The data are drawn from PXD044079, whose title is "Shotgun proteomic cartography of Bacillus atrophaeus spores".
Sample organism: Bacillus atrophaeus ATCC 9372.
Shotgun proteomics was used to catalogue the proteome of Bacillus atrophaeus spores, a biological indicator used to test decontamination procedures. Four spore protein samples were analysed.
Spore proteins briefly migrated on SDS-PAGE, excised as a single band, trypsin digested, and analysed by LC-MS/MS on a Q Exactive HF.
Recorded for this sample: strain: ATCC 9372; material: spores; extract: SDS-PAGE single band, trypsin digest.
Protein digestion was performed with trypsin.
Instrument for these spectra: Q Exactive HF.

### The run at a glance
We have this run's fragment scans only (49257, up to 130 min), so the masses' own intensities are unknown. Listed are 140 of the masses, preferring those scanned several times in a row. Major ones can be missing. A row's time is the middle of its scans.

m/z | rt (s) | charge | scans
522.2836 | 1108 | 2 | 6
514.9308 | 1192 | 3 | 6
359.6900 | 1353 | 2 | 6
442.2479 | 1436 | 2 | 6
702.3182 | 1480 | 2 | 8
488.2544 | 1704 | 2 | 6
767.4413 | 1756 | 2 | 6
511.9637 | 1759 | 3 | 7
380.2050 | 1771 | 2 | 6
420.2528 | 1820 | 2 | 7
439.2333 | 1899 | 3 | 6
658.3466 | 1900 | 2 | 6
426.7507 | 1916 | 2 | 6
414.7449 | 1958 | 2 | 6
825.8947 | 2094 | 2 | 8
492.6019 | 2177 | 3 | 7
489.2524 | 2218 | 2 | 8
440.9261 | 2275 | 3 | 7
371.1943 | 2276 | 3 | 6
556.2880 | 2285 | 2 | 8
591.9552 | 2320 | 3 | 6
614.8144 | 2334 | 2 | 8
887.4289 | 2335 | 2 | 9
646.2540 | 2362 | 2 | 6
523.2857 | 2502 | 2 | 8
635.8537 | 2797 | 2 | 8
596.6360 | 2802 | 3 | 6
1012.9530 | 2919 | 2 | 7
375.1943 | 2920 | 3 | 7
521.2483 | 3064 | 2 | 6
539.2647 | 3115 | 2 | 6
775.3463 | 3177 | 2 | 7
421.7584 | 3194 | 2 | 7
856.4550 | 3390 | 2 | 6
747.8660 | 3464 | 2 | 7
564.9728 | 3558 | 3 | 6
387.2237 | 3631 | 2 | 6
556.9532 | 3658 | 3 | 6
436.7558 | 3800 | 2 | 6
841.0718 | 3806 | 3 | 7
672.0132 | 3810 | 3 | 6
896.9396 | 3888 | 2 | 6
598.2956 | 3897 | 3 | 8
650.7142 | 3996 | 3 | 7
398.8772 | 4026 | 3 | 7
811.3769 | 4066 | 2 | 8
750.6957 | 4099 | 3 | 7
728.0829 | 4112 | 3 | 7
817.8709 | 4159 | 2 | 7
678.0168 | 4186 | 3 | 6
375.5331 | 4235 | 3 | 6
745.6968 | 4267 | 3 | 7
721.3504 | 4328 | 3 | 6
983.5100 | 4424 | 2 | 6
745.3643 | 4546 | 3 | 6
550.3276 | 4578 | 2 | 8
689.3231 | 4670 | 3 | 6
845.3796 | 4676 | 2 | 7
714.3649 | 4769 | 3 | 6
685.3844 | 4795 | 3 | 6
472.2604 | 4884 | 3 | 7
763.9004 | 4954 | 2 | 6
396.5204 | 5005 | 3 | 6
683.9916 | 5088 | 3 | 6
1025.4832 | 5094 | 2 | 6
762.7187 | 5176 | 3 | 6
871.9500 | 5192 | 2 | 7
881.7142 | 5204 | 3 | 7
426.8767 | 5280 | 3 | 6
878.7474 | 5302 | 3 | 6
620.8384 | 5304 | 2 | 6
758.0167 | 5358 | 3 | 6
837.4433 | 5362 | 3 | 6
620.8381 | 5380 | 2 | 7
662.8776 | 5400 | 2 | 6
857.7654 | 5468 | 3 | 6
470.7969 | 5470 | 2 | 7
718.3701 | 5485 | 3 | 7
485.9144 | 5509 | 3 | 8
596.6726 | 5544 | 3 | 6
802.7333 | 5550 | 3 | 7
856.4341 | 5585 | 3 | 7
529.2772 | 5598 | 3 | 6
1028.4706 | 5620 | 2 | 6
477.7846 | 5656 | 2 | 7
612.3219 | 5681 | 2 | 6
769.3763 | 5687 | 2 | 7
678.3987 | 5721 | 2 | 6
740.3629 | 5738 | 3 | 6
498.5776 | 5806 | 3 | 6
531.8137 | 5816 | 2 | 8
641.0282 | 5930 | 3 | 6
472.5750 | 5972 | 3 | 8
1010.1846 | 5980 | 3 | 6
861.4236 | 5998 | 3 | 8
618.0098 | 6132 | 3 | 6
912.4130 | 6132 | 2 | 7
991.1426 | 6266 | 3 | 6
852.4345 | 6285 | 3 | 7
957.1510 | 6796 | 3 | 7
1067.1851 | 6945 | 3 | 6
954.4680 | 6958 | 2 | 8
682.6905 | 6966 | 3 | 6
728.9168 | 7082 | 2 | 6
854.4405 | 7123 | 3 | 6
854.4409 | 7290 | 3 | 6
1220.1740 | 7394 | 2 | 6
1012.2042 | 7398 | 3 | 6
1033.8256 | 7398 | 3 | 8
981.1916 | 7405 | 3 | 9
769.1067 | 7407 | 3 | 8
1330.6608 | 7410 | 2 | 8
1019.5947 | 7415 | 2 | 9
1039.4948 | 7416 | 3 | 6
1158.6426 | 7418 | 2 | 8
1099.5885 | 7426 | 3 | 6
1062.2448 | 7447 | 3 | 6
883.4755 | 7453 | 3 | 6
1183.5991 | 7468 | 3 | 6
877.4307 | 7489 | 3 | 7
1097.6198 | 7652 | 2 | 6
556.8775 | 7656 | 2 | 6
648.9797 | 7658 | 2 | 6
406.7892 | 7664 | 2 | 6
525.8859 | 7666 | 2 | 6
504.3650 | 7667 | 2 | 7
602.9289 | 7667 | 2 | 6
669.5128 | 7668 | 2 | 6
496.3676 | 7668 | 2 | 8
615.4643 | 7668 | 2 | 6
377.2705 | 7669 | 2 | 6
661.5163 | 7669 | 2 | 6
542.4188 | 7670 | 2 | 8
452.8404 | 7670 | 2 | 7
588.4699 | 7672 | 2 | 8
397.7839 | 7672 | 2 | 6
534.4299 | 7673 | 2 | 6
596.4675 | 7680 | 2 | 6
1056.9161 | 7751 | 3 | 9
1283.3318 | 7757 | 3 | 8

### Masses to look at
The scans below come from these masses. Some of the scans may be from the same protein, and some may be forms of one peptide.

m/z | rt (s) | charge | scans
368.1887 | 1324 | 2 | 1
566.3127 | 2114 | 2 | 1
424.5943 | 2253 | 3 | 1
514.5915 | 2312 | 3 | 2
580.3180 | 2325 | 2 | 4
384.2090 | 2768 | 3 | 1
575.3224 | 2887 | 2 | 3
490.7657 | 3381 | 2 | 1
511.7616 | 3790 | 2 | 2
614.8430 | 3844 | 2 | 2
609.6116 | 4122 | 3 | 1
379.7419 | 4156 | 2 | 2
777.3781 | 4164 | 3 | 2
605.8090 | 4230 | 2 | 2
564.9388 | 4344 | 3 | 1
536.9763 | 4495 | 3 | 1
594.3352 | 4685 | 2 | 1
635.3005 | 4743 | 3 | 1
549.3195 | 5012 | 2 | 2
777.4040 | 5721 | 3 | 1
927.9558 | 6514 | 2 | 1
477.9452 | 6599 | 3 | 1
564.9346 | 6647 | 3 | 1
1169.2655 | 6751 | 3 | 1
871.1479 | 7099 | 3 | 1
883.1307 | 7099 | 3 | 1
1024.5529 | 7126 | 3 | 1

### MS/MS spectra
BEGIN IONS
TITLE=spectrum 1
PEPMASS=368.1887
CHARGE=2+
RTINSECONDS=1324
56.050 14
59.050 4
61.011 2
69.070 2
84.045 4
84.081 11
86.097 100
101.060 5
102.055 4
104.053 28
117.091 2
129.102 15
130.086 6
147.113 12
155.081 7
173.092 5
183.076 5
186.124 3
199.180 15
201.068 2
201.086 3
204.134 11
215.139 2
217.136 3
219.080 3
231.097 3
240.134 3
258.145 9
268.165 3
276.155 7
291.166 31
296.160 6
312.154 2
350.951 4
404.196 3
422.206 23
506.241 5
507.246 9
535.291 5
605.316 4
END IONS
ID: EAIMSGK
ID confidence: 0.99
Source protein: Aspartate ammonia-lyase (BATR1942_10070, A0ABM5LYH3)
Assigned peaks: y1 +K at 147.113; y2 +G at 204.134; y3 +S at 291.166; y4 +M at 422.206; y5 +I at 535.291; b2 +EA at 201.086; y1-H2O at 129.102; y1-NH3 at 130.086; y2-H2O at 186.124; y4-H2O at 404.196; b2-H2O at 183.076; b3-H2O at 296.160; a1 at 102.055; a2 at 173.092; int MS-H2O at 201.068; int MS at 219.080; Imm-E-H2O at 84.045; Imm-K-NH3 at 84.081; Imm-L/I at 86.097; Imm-M at 104.053

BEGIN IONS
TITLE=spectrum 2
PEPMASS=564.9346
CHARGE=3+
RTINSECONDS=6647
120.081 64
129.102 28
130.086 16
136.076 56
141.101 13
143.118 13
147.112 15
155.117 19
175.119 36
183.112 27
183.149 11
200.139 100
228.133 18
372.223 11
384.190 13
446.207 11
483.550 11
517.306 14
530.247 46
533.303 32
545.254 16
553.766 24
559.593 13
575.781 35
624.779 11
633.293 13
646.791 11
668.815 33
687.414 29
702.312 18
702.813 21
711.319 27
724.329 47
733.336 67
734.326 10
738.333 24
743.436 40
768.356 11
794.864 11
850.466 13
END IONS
ID: NIEADVYYGIQTLR plus a calcium ion in place of two protons (+37.947 Da), site not determined
ID confidence: 0.90
Source protein: Aspartate ammonia-lyase (BATR1942_10070, A0ABM5LYH3)
Assigned peaks: y1 +R at 175.119; y4 +QTL at 517.306; y6 +GI at 687.414; y7 +Y at 850.466; y10++ +D(+37.95)VY at 633.293; y11++ +A at 668.815; y11+++ at 446.207; y12++ +E at 733.336; b2 +NI at 228.133; y3-NH3 at 372.223; y10-NH3++ at 624.779; y12-H2O++ at 724.329; a2 at 200.139; Imm-Y at 136.076

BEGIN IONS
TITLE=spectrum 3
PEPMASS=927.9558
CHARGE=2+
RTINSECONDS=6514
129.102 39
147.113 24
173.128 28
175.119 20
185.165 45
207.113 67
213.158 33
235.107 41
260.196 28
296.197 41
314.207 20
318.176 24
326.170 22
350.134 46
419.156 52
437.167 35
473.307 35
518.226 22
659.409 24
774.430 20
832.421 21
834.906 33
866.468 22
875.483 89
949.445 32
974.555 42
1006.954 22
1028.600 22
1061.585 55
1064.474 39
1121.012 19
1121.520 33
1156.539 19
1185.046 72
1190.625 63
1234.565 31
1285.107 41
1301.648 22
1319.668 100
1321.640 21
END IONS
ID: SFDSVEESVTDSVNVIK
ID confidence: 0.99
Source protein: carbonic anhydrase (BATR1942_13135, A0ABN3ZE89)
Assigned peaks: y1 +K at 147.113; y2 +I at 260.196; y4 +NV at 473.307; y6 +SV at 659.409; y7 +D at 774.430; y8 +T at 875.483; y9 +V at 974.555; y10 +S at 1061.585; y11 +E at 1190.625; y12 +E at 1319.668; b2 +SF at 235.107; b3 +D at 350.134; b4 +S at 437.167; y1-H2O at 129.102; y12-H2O at 1301.648; b4-H2O at 419.156; b5-H2O at 518.226; a2 at 207.113; int VI-CO at 185.165; int VI at 213.158

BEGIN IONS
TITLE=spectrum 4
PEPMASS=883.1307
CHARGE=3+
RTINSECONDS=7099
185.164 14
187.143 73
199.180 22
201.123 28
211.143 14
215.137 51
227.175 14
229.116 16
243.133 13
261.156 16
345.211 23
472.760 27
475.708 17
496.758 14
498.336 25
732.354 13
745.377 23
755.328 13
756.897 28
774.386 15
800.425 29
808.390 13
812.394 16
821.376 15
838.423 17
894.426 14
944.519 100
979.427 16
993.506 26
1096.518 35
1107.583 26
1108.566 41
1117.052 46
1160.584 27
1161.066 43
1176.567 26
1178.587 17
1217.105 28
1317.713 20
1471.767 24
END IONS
ID: TILSPGDEVILPGPIYPGYEPIIR plus a potassium ion in place of a proton (+37.956 Da), site not determined
ID confidence: 0.40
Source protein: Aminotransferase (BATR1942_04765, A0ABM5LVV6), if the peptide is right
Assigned peaks: y4 at 498.336; y8 at 944.519; y8++ at 472.760; y9 +Y at 1107.583; y11 +PI at 1317.713; y13 +PG at 1471.767; y20++ at 1117.052; y21++ +S at 1160.584; y22++ +L at 1217.105; b2 +TI at 215.137; b11 at 1176.567; y20-NH3++ at 1108.566; a2 at 187.143; int IL-CO at 199.180; int LS at 201.123; int LP at 211.143; int IL at 227.175; int EV at 229.116

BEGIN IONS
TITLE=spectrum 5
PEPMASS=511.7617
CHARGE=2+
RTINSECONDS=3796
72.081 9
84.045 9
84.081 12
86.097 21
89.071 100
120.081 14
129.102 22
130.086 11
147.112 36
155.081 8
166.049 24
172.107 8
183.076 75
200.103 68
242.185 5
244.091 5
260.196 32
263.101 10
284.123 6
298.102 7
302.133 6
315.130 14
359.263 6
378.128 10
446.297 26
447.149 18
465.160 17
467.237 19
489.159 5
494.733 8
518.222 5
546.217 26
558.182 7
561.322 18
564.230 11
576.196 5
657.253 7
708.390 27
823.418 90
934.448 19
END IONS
ID: AQDFDSVIK
ID confidence: 0.99
Source protein: Aspartate ammonia-lyase (BATR1942_10070, A0ABM5LYH3)
Assigned peaks: y1 +K at 147.112; y2 +I at 260.196; y3 +V at 359.263; y4 +S at 446.297; y5 +D at 561.322; y6 +F at 708.390; y7 +D at 823.418; b2 +AQ at 200.103; b3 +D at 315.130; y1-H2O at 129.102; y1-NH3 at 130.086; y2-H2O at 242.185; y8-NH3 at 934.448; y8-H2O++ at 467.237; b2-NH3 at 183.076; b3-NH3 at 298.102; a2 at 172.107; int QD at 244.091; int DF at 263.101; int DSV-H2O at 284.123; int DSV at 302.133; int DFD at 378.128; int DFDS at 465.160; Imm-V at 72.081; Imm-Q-NH3 at 84.045; Imm-K-NH3 at 84.081; Imm-L/I at 86.097; Imm-F at 120.081

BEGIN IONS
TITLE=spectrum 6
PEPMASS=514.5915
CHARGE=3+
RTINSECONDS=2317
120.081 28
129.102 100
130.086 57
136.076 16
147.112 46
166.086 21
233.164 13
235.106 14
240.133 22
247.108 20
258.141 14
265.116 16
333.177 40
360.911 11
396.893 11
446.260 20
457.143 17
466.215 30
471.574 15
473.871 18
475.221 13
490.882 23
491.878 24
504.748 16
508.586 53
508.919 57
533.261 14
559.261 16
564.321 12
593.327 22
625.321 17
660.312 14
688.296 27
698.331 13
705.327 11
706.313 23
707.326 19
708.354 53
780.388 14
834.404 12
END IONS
ID: EYRQEKDFLGEK
ID confidence: 0.99
Source protein: Aspartate ammonia-lyase (BATR1942_10070, A0ABM5LYH3)
Assigned peaks: y1 +K at 147.112; y3 +GE at 333.177; y4 +L at 446.260; y5 +F at 593.327; y6 +D at 708.354; y11+++ at 471.574; b5 at 706.313; b6 +K at 834.404; b7++ +D at 475.221; b11++ at 698.331; y1-H2O at 129.102; y1-NH3 at 130.086; y2-H2O at 258.141; b4-H2O at 559.261; b5-H2O at 688.296; b7-H2O++ at 466.215; a2 at 265.116; prec-H2O+++ at 508.586; prec-NH3+++ at 508.919; Imm-F at 120.081; Imm-Y at 136.076

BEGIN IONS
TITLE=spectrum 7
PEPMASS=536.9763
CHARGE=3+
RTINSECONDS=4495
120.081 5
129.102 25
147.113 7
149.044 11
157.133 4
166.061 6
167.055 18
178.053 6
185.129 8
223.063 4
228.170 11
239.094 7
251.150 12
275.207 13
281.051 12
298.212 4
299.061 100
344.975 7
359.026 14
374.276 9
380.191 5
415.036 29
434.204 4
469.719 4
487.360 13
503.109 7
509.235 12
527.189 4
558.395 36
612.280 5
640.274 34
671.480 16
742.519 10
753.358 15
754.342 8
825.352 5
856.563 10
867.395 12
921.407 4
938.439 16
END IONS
ID: IHEEMINALAIVKK
ID confidence: 0.99
Source protein: Aspartate ammonia-lyase (BATR1942_10070, A0ABM5LYH3)
Assigned peaks: y1 +K at 147.113; y2 +K at 275.207; y3 +V at 374.276; y4 +I at 487.360; y5 +A at 558.395; y6 +L at 671.480; y7 +A at 742.519; y8 +N at 856.563; b2 +IH at 251.150; b3 +E at 380.191; b4 +E at 509.235; b5 +M at 640.274; b6 +I at 753.358; b7 +N at 867.395; b7++ at 434.204; b8 +A at 938.439; b8++ at 469.719; y1-H2O at 129.102; b8-NH3 at 921.407; a5 at 612.280; int AL-CO at 157.133; int AL at 185.129; int VK at 228.170; int LAI at 298.212; int HEEM at 527.189

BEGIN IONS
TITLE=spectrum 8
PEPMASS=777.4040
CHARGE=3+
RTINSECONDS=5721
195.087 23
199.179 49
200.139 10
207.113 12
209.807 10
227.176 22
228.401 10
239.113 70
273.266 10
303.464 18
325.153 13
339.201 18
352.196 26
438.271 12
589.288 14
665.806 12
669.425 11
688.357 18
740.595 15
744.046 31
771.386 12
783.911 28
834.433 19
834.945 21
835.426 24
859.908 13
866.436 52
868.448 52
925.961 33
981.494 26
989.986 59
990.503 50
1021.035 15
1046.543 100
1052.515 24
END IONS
ID: THLQDAVPIRLGQEFEAYSR
ID confidence: 0.60
Source protein: Aspartate ammonia-lyase (BATR1942_10070, A0ABM5LYH3), if the peptide is right
Assigned peaks: y15++ at 868.448; y16++ +D at 925.961; y17++ +Q at 989.986; y18++ +L at 1046.543; b2 +TH at 239.113; b3 +L at 352.196; y17-NH3++ at 981.494; b6-NH3++ at 325.153; prec-H2O+++ at 771.386

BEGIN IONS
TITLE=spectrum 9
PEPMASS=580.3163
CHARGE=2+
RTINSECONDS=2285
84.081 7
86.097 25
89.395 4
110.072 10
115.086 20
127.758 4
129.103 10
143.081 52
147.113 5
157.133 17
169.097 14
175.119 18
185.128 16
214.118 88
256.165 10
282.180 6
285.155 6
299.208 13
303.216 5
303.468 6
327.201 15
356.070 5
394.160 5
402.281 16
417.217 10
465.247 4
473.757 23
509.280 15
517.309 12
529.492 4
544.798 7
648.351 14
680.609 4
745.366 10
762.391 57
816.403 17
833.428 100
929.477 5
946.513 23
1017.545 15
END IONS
ID: AAALANMDVKR
ID confidence: 0.99
Source protein: Aspartate ammonia-lyase (BATR1942_10070, A0ABM5LYH3)
Assigned peaks: y1 +R at 175.119; y2 +K at 303.216; y3 +V at 402.281; y4 +D at 517.309; y5 +M at 648.351; y6 +N at 762.391; y7 +A at 833.428; y7++ at 417.217; y8 +L at 946.513; y8++ at 473.757; y9 +A at 1017.545; y9++ at 509.280; y10++ +A at 544.798; b2 +AA at 143.081; b3 +A at 214.118; b4 +L at 327.201; y6-NH3 at 745.366; y7-NH3 at 816.403; y8-NH3 at 929.477; y8-NH3++ at 465.247; a2 at 115.086; a4 at 299.208; int AL-CO at 157.133; int AL at 185.128; int AAL at 256.165; Imm-K-NH3 at 84.081; Imm-L/I at 86.097

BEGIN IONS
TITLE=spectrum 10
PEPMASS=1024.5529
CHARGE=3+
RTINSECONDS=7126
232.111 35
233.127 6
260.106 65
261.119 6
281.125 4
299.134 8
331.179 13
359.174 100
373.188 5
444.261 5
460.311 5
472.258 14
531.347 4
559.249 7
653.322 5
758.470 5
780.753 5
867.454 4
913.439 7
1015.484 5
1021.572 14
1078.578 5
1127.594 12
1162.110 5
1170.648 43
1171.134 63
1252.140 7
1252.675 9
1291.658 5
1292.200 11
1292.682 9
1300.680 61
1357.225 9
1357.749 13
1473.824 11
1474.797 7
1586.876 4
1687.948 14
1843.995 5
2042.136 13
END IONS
ID: C(+57.02)VVLPYPSNPTGVTLSEEELKNIASLLK
ID confidence: 0.90
Source protein: Aminotransferase (BATR1942_04765, A0ABM5LVV6)
Assigned peaks: y4 at 460.311; y5 +A at 531.347; y7 +NI at 758.470; y13 at 1473.824; y14 +L at 1586.876; y15 +T at 1687.948; y19 at 2042.136; y19++ at 1021.572; y20++ +N at 1078.578; y22++ +PS at 1170.648; y24++ +PY at 1300.680; y25++ +L at 1357.225; b2 +C(+57.02)V at 260.106; b3 +V at 359.174; b4 +L at 472.258; y22-NH3++ at 1162.110; y24-NH3++ at 1292.200; a2 at 232.111; a3 at 331.179; a4 at 444.261; int PSN-H2O at 281.125; int PSN at 299.134; int PYPSN at 559.249

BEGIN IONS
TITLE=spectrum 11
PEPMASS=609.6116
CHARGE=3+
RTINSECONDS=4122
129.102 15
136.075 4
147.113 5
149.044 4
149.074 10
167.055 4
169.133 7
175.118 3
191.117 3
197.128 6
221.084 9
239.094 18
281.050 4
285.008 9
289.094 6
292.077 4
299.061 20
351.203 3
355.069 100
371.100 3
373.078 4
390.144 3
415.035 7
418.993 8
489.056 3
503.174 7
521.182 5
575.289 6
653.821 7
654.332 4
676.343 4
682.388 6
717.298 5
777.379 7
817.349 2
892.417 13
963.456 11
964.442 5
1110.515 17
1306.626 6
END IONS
ID: MC(+57.02)GATPVFADTTSHGFK
ID confidence: 0.99
Source protein: Aminotransferase (BATR1942_04765, A0ABM5LVV6)
Assigned peaks: y1 +K at 147.113; y3 +GF at 351.203; y5 +SH at 575.289; y6 +T at 676.343; y7 +T at 777.379; y8 +D at 892.417; y9 +A at 963.456; y10 +F at 1110.515; y12 +PV at 1306.626; y12++ at 653.821; b2 +MC(+57.02) at 292.077; b5 +GAT at 521.182; b7 +PV at 717.298; y1-H2O at 129.102; b5-H2O at 503.174; int C(+57.02)GA at 289.094; int C(+57.02)GAT at 390.144

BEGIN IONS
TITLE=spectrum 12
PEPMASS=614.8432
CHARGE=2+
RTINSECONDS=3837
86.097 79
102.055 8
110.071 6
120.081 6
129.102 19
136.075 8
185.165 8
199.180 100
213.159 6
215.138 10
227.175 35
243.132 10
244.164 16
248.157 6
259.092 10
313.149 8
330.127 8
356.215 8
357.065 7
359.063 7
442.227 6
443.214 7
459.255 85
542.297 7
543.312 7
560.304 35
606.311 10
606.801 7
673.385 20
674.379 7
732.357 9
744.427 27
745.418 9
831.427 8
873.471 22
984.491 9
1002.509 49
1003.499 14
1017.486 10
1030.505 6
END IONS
ID: LIEEALTPNTK
ID confidence: 0.99
Source protein: Aminotransferase (BATR1942_04765, A0ABM5LVV6)
Assigned peaks: y2 +TK at 248.157; y4 +PN at 459.255; y5 +T at 560.304; y6 +L at 673.385; y7 +A at 744.427; y8 +E at 873.471; y9 +E at 1002.509; b2 +LI at 227.175; b3 +E at 356.215; y1-H2O at 129.102; y4-NH3 at 442.227; y5-H2O at 542.297; y9-H2O at 984.491; a2 at 199.180; int LT at 215.138; int IE at 243.132; int EE at 259.092; int TPN at 313.149; int EEA at 330.127; int IEEA at 443.214; Imm-L/I at 86.097; Imm-E at 102.055

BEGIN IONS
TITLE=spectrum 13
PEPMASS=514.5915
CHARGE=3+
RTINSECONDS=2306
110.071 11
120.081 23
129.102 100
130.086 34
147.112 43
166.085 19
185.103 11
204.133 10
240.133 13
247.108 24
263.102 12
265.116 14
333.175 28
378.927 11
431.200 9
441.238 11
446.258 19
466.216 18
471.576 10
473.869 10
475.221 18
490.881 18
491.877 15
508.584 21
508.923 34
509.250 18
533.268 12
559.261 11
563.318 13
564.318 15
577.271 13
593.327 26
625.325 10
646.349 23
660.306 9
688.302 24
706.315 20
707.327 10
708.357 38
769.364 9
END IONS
Same precursor as scan 6 and at about the same time. Shared peaks include scan 6's b5, b7++, y1, y3, y4, y5, y6 and y11+++.
ID: EYRQEKDFLGEK
ID confidence: 0.99
Source protein: Aspartate ammonia-lyase (BATR1942_10070, A0ABM5LYH3)
Assigned peaks: y1 +K at 147.112; y3 +GE at 333.175; y4 +L at 446.258; y5 +F at 593.327; y6 +D at 708.357; y10++ at 625.325; y11+++ +Y at 471.576; b4 at 577.271; b5 +E at 706.315; b7++ +KD at 475.221; y1-H2O at 129.102; y1-NH3 at 130.086; b3-H2O at 431.200; b4-H2O at 559.261; b5-H2O at 688.302; b7-H2O++ at 466.216; a2 at 265.116; prec-H2O+++ at 508.584; int DF at 263.102; Imm-F at 120.081; prec-H2O+++ isotope at 508.923

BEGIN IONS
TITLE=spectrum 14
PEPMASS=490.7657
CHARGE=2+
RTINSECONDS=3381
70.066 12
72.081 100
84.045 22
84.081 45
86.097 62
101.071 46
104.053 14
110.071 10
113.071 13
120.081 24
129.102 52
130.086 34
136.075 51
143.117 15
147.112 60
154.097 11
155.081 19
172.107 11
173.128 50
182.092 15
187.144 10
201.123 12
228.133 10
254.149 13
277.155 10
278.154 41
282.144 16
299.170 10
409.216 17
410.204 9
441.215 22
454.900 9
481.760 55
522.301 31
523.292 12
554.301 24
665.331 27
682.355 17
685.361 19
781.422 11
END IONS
ID: QAVQLYMK
ID confidence: 0.99
Source protein: Aminotransferase (BATR1942_04765, A0ABM5LVV6)
Assigned peaks: y1 +K at 147.112; y2 +M at 278.154; y3 +Y at 441.215; y4 +L at 554.301; y5 +Q at 682.355; y6 +V at 781.422; b3 +QAV at 299.170; y1-H2O at 129.102; y1-NH3 at 130.086; y5-NH3 at 665.331; b2-H2O at 182.092; b3-NH3 at 282.144; b4-H2O at 409.216; b4-NH3 at 410.204; b5-H2O at 522.301; b5-NH3 at 523.292; b6-H2O at 685.361; a1 at 101.071; a2 at 172.107; prec-H2O++ at 481.760; int VQ at 228.133; int LY at 277.155; Imm-V at 72.081; Imm-Q-NH3 at 84.045; Imm-K-NH3 at 84.081; Imm-L/I at 86.097; Imm-M at 104.053; Imm-Y at 136.075

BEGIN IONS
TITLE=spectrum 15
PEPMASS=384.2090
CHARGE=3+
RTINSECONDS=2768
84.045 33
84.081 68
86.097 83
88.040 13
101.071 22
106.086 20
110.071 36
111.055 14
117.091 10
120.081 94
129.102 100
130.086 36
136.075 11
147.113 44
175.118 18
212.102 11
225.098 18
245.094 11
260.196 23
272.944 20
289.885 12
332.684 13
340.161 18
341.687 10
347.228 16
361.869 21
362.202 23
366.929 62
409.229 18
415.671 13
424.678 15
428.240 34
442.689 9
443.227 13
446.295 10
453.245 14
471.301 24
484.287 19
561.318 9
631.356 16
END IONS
Against scan 5, this peptide measures about 128.10 Da heavier. Shared peaks include that scan's y1, y2, y4 and y5. Moved by the same mass: that scan's b3 to 443.227 (b4 here).
ID: KAQDFDSVIK
ID confidence: 0.99
Source protein: Aspartate ammonia-lyase (BATR1942_10070, A0ABM5LYH3)
Assigned peaks: y1 +K at 147.113; y2 +I at 260.196; y4 +SV at 446.295; y5 +D at 561.318; b4 at 443.227; y1-H2O at 129.102; y1-NH3 at 130.086; Imm-Q-NH3 at 84.045; Imm-K-NH3 at 84.081; Imm-L/I at 86.097; Imm-D at 88.040; Imm-Q at 101.071; Imm-F at 120.081

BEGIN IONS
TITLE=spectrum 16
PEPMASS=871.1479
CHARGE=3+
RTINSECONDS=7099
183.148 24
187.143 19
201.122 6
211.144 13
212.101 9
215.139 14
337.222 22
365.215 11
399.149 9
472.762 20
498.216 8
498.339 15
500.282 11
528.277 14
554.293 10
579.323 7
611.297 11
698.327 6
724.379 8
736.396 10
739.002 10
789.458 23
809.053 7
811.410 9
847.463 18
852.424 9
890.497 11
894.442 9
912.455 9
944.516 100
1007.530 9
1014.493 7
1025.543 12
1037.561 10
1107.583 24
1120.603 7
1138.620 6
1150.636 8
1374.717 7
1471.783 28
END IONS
ID: TILSPGDEVILPGPIYPGYEPIIR isolated at M+2
ID confidence: 0.90
Source protein: Aminotransferase (BATR1942_04765, A0ABM5LVV6)
Assigned peaks: y4 at 498.339; y7 +GYE at 847.463; y8 +P at 944.516; y8++ at 472.762; y9 +Y at 1107.583; y9++ at 554.293; y12 +GPI at 1374.717; y13 +P at 1471.783; y13++ at 736.396; b2 +TI at 215.139; b9 at 912.455; b10 +I at 1025.543; b11 +L at 1138.620; y16-NH3++ at 890.497; b9-H2O at 894.442; b10-H2O at 1007.530; b11-H2O at 1120.603; a2 at 187.143; int LP-CO at 183.148; int LS at 201.122; int LP at 211.144; int LPGP at 365.215; int PGDE at 399.149; int PGDEV at 498.216; int PGPIY at 528.277; int PGDEVI at 611.297

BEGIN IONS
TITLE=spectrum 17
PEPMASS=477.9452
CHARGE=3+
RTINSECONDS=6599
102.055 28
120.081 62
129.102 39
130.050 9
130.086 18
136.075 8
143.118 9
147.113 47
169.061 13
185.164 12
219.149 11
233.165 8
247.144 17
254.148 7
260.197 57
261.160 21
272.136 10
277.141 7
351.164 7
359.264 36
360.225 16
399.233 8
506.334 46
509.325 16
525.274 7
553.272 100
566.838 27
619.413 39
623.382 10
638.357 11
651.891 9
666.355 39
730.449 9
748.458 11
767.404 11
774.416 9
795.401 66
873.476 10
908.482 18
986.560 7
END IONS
ID: EGLDRLELFVLK
ID confidence: 0.99
Source protein: Aminotransferase (BATR1942_04765, A0ABM5LVV6)
Assigned peaks: y1 +K at 147.113; y2 +L at 260.197; y3 +V at 359.264; y4 +F at 506.334; y5 +L at 619.413; y6 +E at 748.458; y8++ +RL at 509.325; y9++ +D at 566.838; y10++ +L at 623.382; y11++ +G at 651.891; y1-H2O at 129.102; y1-NH3 at 130.086; y6-H2O at 730.449; b2-H2O at 169.061; b5-H2O at 553.272; b5-H2O++ at 277.141; b6-H2O at 666.355; b7-H2O at 795.401; b8-H2O at 908.482; a1 at 102.055; int FV-CO at 219.149; int LF-CO at 233.165; int FV at 247.144; int LF at 261.160; int DR at 272.136; int LFV at 360.225; int RLE at 399.233; Imm-F at 120.081

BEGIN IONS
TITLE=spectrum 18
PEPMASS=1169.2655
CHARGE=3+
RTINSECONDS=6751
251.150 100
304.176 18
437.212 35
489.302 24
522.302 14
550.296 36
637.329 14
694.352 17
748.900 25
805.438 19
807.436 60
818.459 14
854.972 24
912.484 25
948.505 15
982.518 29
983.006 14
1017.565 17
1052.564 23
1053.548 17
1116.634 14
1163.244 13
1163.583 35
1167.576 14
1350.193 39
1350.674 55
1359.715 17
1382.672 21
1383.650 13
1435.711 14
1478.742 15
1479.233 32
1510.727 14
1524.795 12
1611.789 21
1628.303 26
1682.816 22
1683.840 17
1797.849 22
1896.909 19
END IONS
ID: HLADISGLPLVGADHLVDATQNTDAYTEVSAALK
ID confidence: 0.99
Source protein: Aspartate ammonia-lyase (BATR1942_10070, A0ABM5LYH3)
Assigned peaks: y5 at 489.302; y8 +TEV at 818.459; y10 +AY at 1052.564; y11 +D at 1167.576; y13 +NT at 1382.672; y14 +Q at 1510.727; y15 +T at 1611.789; y16 +A at 1682.816; y17 +D at 1797.849; y18 +V at 1896.909; y26++ at 1350.193; y29++ +SGL at 1478.742; y32++ +ADI at 1628.303; b2 +HL at 251.150; b4 +AD at 437.212; b5 +I at 550.296; b6 +S at 637.329; b7 +G at 694.352; b8 +L at 807.436; b10 +PL at 1017.565; b11 +V at 1116.634; b14 +GAD at 1359.715; b15++ +H at 748.900; b16++ +L at 805.438; b17++ +V at 854.972; b18++ +D at 912.484; b3-H2O at 304.176; b21-H2O++ at 1053.548; a5 at 522.302; prec-H2O+++ at 1163.244; prec-NH3+++ at 1163.583; y29++ isotope at 1479.233

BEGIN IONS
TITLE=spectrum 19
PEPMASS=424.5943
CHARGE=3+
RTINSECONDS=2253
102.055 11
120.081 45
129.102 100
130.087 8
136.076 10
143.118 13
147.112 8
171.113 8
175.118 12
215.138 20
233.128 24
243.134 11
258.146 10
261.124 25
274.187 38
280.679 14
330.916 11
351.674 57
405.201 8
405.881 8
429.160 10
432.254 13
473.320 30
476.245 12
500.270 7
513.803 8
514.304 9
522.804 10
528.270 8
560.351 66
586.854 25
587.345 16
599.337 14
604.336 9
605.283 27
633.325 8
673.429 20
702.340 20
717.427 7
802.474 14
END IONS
ID: VKEIEISGIRK
ID confidence: 0.99
Source protein: Aminotransferase (BATR1942_04765, A0ABM5LVV6)
Assigned peaks: y1 +K at 147.112; y4 +GIR at 473.320; y5 +S at 560.351; y5++ at 280.679; y6 +I at 673.429; y7 +E at 802.474; y9++ +EI at 522.804; y10++ +K at 586.854; b5 at 599.337; y1-H2O at 129.102; y1-NH3 at 130.087; y9-H2O++ at 513.803; int ISG at 258.146; int KEIE at 500.270; Imm-E at 102.055; y9-H2O++ isotope at 514.304

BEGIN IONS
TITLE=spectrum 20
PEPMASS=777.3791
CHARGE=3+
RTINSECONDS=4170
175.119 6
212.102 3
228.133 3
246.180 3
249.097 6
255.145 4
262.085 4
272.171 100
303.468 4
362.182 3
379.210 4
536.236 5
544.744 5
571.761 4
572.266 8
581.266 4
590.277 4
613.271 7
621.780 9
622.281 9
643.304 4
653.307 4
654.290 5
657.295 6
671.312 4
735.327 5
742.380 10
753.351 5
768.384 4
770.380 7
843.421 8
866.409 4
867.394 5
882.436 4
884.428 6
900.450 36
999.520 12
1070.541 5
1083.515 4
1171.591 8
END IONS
ID: QHLYEVNM(+15.99)GATAVGTGLNADPR
ID confidence: 0.99
Source protein: Aspartate ammonia-lyase (BATR1942_10070, A0ABM5LYH3)
Assigned peaks: y1 +R at 175.119; y2 +P at 272.171; y7 at 742.380; y8 +T at 843.421; y9 +G at 900.450; y10 +V at 999.520; y11 +A at 1070.541; y12 +T at 1171.591; b3 +QHL at 379.210; b5 +YE at 671.312; b6 +V at 770.380; b7 +N at 884.428; b9++ +M(+15.99)G at 544.744; y2-NH3 at 255.145; y9-H2O at 882.436; b2-NH3 at 249.097; b3-NH3 at 362.182; b5-H2O at 653.307; b5-NH3 at 654.290; b6-NH3 at 753.351; b7-H2O at 866.409; b7-NH3 at 867.394; b9-NH3++ at 536.236; b11-H2O++ at 621.780; b11-NH3++ at 622.281; b12-H2O++ at 657.295; int LN at 228.133; int NM(+15.99) at 262.085

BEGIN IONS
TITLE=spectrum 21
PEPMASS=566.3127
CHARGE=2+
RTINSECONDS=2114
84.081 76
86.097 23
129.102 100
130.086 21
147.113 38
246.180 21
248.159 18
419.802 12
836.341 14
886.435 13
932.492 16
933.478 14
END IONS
ID: KAAALANMDVK
ID confidence: 0.90
Source protein: Aspartate ammonia-lyase (BATR1942_10070, A0ABM5LYH3)
Assigned peaks: y1 +K at 147.113; y2 +V at 246.180; y9 at 932.492; b9 at 886.435; y1-H2O at 129.102; y1-NH3 at 130.086; Imm-K-NH3 at 84.081; Imm-L/I at 86.097

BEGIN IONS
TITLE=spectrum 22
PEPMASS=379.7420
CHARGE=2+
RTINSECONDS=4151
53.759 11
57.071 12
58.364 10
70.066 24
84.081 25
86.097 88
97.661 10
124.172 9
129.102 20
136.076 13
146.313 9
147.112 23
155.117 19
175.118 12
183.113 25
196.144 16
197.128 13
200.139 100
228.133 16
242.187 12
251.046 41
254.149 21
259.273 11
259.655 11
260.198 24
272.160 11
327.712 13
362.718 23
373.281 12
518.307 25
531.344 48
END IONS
ID: NIASLLK
ID confidence: 0.90
Source protein: Aminotransferase (BATR1942_04765, A0ABM5LVV6)
Assigned peaks: y1 +K at 147.112; y2 +L at 260.198; y3 +L at 373.281; y5 +AS at 531.344; b2 +NI at 228.133; y1-H2O at 129.102; y2-H2O at 242.187; a2 at 200.139; int IAS-H2O at 254.149; int IAS at 272.160; Imm-K-NH3 at 84.081; Imm-L/I at 86.097

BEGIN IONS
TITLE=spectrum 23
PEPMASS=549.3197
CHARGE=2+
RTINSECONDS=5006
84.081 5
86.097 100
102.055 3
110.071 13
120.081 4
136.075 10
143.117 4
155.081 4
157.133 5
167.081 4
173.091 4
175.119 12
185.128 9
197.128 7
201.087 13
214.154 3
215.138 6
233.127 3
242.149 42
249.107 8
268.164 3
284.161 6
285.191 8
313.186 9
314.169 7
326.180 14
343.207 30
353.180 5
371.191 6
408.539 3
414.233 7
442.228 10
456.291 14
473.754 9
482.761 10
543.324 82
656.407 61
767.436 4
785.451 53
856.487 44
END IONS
ID: AGLAEISLPAR
ID confidence: 0.99
Source protein: Aspartate ammonia-lyase (BATR1942_10070, A0ABM5LYH3)
Assigned peaks: y1 +R at 175.119; y3 +PA at 343.207; y4 +L at 456.291; y5 +S at 543.324; y6 +I at 656.407; y7 +E at 785.451; y8 +A at 856.487; b3 +AGL at 242.149; b4 +A at 313.186; b5 +E at 442.228; y3-NH3 at 326.180; y7-H2O at 767.436; a3 at 214.154; a4 at 285.191; a5 at 414.233; int LA-CO at 157.133; int AE-CO at 173.091; int LA at 185.128; int AE at 201.087; int LAE at 314.169; int GLAE at 371.191; Imm-L/I at 86.097; Imm-E at 102.055

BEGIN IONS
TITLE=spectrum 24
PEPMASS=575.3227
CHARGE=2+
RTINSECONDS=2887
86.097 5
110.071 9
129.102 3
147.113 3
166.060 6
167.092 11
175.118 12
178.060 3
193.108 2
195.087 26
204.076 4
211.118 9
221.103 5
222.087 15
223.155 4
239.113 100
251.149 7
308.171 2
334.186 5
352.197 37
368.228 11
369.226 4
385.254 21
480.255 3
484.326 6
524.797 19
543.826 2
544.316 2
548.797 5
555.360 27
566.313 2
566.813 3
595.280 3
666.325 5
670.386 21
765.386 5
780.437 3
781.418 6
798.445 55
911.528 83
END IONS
ID: THLQDAVPIR
ID confidence: 0.99
Source protein: Aspartate ammonia-lyase (BATR1942_10070, A0ABM5LYH3)
Assigned peaks: y1 +R at 175.118; y3 +PI at 385.254; y4 +V at 484.326; y5 +A at 555.360; y6 +D at 670.386; y7 +Q at 798.445; y8 +L at 911.528; y9++ +H at 524.797; b2 +TH at 239.113; b3 +L at 352.197; b4 +Q at 480.255; b5 +D at 595.280; b6 +A at 666.325; b7 +V at 765.386; y3-NH3 at 368.228; y7-H2O at 780.437; y7-NH3 at 781.418; b2-H2O at 221.103; b3-H2O at 334.186; a2 at 211.118; prec-H2O++ at 566.313; prec-NH3++ at 566.813; int HL-CO at 223.155; int HL at 251.149; Imm-L/I at 86.097; Imm-H at 110.071

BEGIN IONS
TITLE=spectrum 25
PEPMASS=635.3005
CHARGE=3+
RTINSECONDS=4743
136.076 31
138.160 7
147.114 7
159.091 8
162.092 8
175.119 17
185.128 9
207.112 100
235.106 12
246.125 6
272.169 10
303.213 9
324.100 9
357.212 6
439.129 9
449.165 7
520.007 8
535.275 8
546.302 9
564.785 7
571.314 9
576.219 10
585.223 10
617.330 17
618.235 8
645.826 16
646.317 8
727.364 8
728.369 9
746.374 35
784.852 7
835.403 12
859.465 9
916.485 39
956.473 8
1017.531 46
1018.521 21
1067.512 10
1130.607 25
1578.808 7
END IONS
ID: SFTDYC(+57.02)LTGIEANEKR
ID confidence: 0.99
Source protein: Aspartate ammonia-lyase (BATR1942_10070, A0ABM5LYH3)
Assigned peaks: y1 +R at 175.119; y2 +K at 303.213; y4 +NE at 546.302; y5 +A at 617.330; y6 +E at 746.374; y7 +I at 859.465; y8 +G at 916.485; y9 +T at 1017.531; y10 +L at 1130.607; y11++ +C(+57.02) at 645.826; y12++ +Y at 727.364; y14++ +TD at 835.403; b2 +SF at 235.106; y6-H2O at 728.369; a2 at 207.112; int YC(+57.02) at 324.100; int DYC(+57.02) at 439.129; Imm-Y at 136.076

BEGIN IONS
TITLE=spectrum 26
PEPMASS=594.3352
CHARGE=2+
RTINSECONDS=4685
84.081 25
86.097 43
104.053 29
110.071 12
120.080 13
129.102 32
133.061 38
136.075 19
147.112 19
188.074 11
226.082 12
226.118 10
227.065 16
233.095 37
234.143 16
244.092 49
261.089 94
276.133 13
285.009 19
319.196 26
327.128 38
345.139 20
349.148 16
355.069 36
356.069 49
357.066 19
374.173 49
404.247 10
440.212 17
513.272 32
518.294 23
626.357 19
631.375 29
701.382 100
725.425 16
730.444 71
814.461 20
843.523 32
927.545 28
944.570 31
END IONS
ID: DQTIVINGLSK
ID confidence: 0.99
Source protein: Aminotransferase (BATR1942_04765, A0ABM5LVV6)
Assigned peaks: y1 +K at 147.112; y2 +S at 234.143; y4 +GL at 404.247; y5 +N at 518.294; y6 +I at 631.375; y7 +V at 730.444; y8 +I at 843.523; y9 +T at 944.570; b2 +DQ at 244.092; b3 +T at 345.139; y1-H2O at 129.102; y9-NH3 at 927.545; b2-H2O at 226.082; b2-NH3 at 227.065; b3-H2O at 327.128; b4-H2O at 440.212; Imm-K-NH3 at 84.081; Imm-L/I at 86.097

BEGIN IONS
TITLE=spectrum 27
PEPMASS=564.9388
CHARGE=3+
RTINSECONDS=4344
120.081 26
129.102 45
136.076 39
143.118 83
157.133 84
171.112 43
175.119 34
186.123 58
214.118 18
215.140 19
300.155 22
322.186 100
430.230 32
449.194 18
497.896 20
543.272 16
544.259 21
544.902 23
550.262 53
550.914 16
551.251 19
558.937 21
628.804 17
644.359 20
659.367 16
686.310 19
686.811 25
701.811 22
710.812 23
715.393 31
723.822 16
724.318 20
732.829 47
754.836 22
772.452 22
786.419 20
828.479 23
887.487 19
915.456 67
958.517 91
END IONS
ID: unidentified

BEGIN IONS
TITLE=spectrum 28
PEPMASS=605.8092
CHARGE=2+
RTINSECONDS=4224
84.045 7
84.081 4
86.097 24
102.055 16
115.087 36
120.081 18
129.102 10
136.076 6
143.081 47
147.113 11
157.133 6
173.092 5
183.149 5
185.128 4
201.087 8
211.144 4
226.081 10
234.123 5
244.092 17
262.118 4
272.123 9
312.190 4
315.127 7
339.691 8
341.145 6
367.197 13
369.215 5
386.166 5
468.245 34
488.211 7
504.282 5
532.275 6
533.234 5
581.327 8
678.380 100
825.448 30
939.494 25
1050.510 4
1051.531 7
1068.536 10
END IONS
ID: AAENFPITGYK
ID confidence: 0.99
Source protein: Aspartate ammonia-lyase (BATR1942_10070, A0ABM5LYH3)
Assigned peaks: y1 +K at 147.113; y3 +GY at 367.197; y4 +T at 468.245; y5 +I at 581.327; y6 +P at 678.380; y6++ at 339.691; y7 +F at 825.448; y8 +N at 939.494; y9 +E at 1068.536; b2 +AA at 143.081; b3 +E at 272.123; b4 +N at 386.166; b5 +F at 533.234; y1-H2O at 129.102; a2 at 115.087; int AE-CO at 173.092; int PI-CO at 183.149; int AE at 201.087; int PI at 211.144; int EN-H2O at 226.081; int NF-CO at 234.123; int EN at 244.092; int NF at 262.118; int PIT at 312.190; int AEN at 315.127; int PITG at 369.215; int ENFP at 488.211; int PITGY at 532.275; Imm-E-H2O at 84.045; Imm-K-NH3 at 84.081; Imm-L/I at 86.097; Imm-E at 102.055; Imm-F at 120.081; Imm-Y at 136.076

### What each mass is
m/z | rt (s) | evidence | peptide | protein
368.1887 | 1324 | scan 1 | EAIMSGK | Aspartate ammonia-lyase (A0ABM5LYH3)
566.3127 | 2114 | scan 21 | KAAALANMDVK | Aspartate ammonia-lyase (A0ABM5LYH3)
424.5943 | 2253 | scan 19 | VKEIEISGIRK | Aminotransferase (A0ABM5LVV6)
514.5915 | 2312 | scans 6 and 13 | EYRQEKDFLGEK | Aspartate ammonia-lyase (A0ABM5LYH3)
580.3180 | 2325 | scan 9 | AAALANMDVKR | Aspartate ammonia-lyase (A0ABM5LYH3)
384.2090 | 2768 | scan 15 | KAQDFDSVIK | Aspartate ammonia-lyase (A0ABM5LYH3)
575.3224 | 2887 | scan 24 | THLQDAVPIR | Aspartate ammonia-lyase (A0ABM5LYH3)
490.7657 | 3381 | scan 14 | QAVQLYMK | Aminotransferase (A0ABM5LVV6)
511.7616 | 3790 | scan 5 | AQDFDSVIK | Aspartate ammonia-lyase (A0ABM5LYH3)
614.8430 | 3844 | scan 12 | LIEEALTPNTK | Aminotransferase (A0ABM5LVV6)
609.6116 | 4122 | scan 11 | MC(+57.02)GATPVFADTTSHGFK | Aminotransferase (A0ABM5LVV6)
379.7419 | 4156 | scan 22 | NIASLLK | Aminotransferase (A0ABM5LVV6)
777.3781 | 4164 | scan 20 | QHLYEVNM(+15.99)GATAVGTGLNADPR | Aspartate ammonia-lyase (A0ABM5LYH3)
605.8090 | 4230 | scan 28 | AAENFPITGYK | Aspartate ammonia-lyase (A0ABM5LYH3)
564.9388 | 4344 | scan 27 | unknown | -
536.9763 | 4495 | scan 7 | IHEEMINALAIVKK | Aspartate ammonia-lyase (A0ABM5LYH3)
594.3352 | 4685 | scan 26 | DQTIVINGLSK | Aminotransferase (A0ABM5LVV6)
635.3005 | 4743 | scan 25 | SFTDYC(+57.02)LTGIEANEKR | Aspartate ammonia-lyase (A0ABM5LYH3)
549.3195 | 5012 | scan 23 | AGLAEISLPAR | Aspartate ammonia-lyase (A0ABM5LYH3)
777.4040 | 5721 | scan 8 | THLQDAVPIRLGQEFEAYSR (uncertain) | Aspartate ammonia-lyase (A0ABM5LYH3), if the peptide is right
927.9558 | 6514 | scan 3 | SFDSVEESVTDSVNVIK | carbonic anhydrase (A0ABN3ZE89)
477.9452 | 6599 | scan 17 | EGLDRLELFVLK | Aminotransferase (A0ABM5LVV6)
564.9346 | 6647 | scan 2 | NIEADVYYGIQTLR with a calcium ion in place of two protons (+37.947 Da) (unlocalised) | Aspartate ammonia-lyase (A0ABM5LYH3)
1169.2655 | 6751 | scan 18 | HLADISGLPLVGADHLVDATQNTDAYTEVSAALK | Aspartate ammonia-lyase (A0ABM5LYH3)
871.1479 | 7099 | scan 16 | TILSPGDEVILPGPIYPGYEPIIR isolated at M+2 | Aminotransferase (A0ABM5LVV6)
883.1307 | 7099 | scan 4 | TILSPGDEVILPGPIYPGYEPIIR with a potassium ion in place of a proton (+37.956 Da) (unlocalised) (only a guess) | Aminotransferase (A0ABM5LVV6), if the peptide is right
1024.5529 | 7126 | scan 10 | C(+57.02)VVLPYPSNPTGVTLSEEELKNIASLLK | Aminotransferase (A0ABM5LVV6)

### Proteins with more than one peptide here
- Scans 1, 2, 5, 6, 7, 9, 13, 15, 18, 20, 21, 23, 24, 25 and 28: 14 peptides of Aspartate ammonia-lyase (BATR1942_10070, A0ABM5LYH3). These scans cover residues 7-68, 177-186, 190-199, 223-244, 252-285, 307-317, 385-400 and 430-436 of its 476 residues. Scan 8 may belong here too.
- Scans 10, 11, 12, 14, 16, 17, 19, 22 and 26: 9 peptides of Aminotransferase (BATR1942_04765, A0ABM5LVV6). These scans cover residues 9-19, 72-79, 108-148, 153-191, 221-231 and 370-381 of its 389 residues. Scan 4 may belong here too.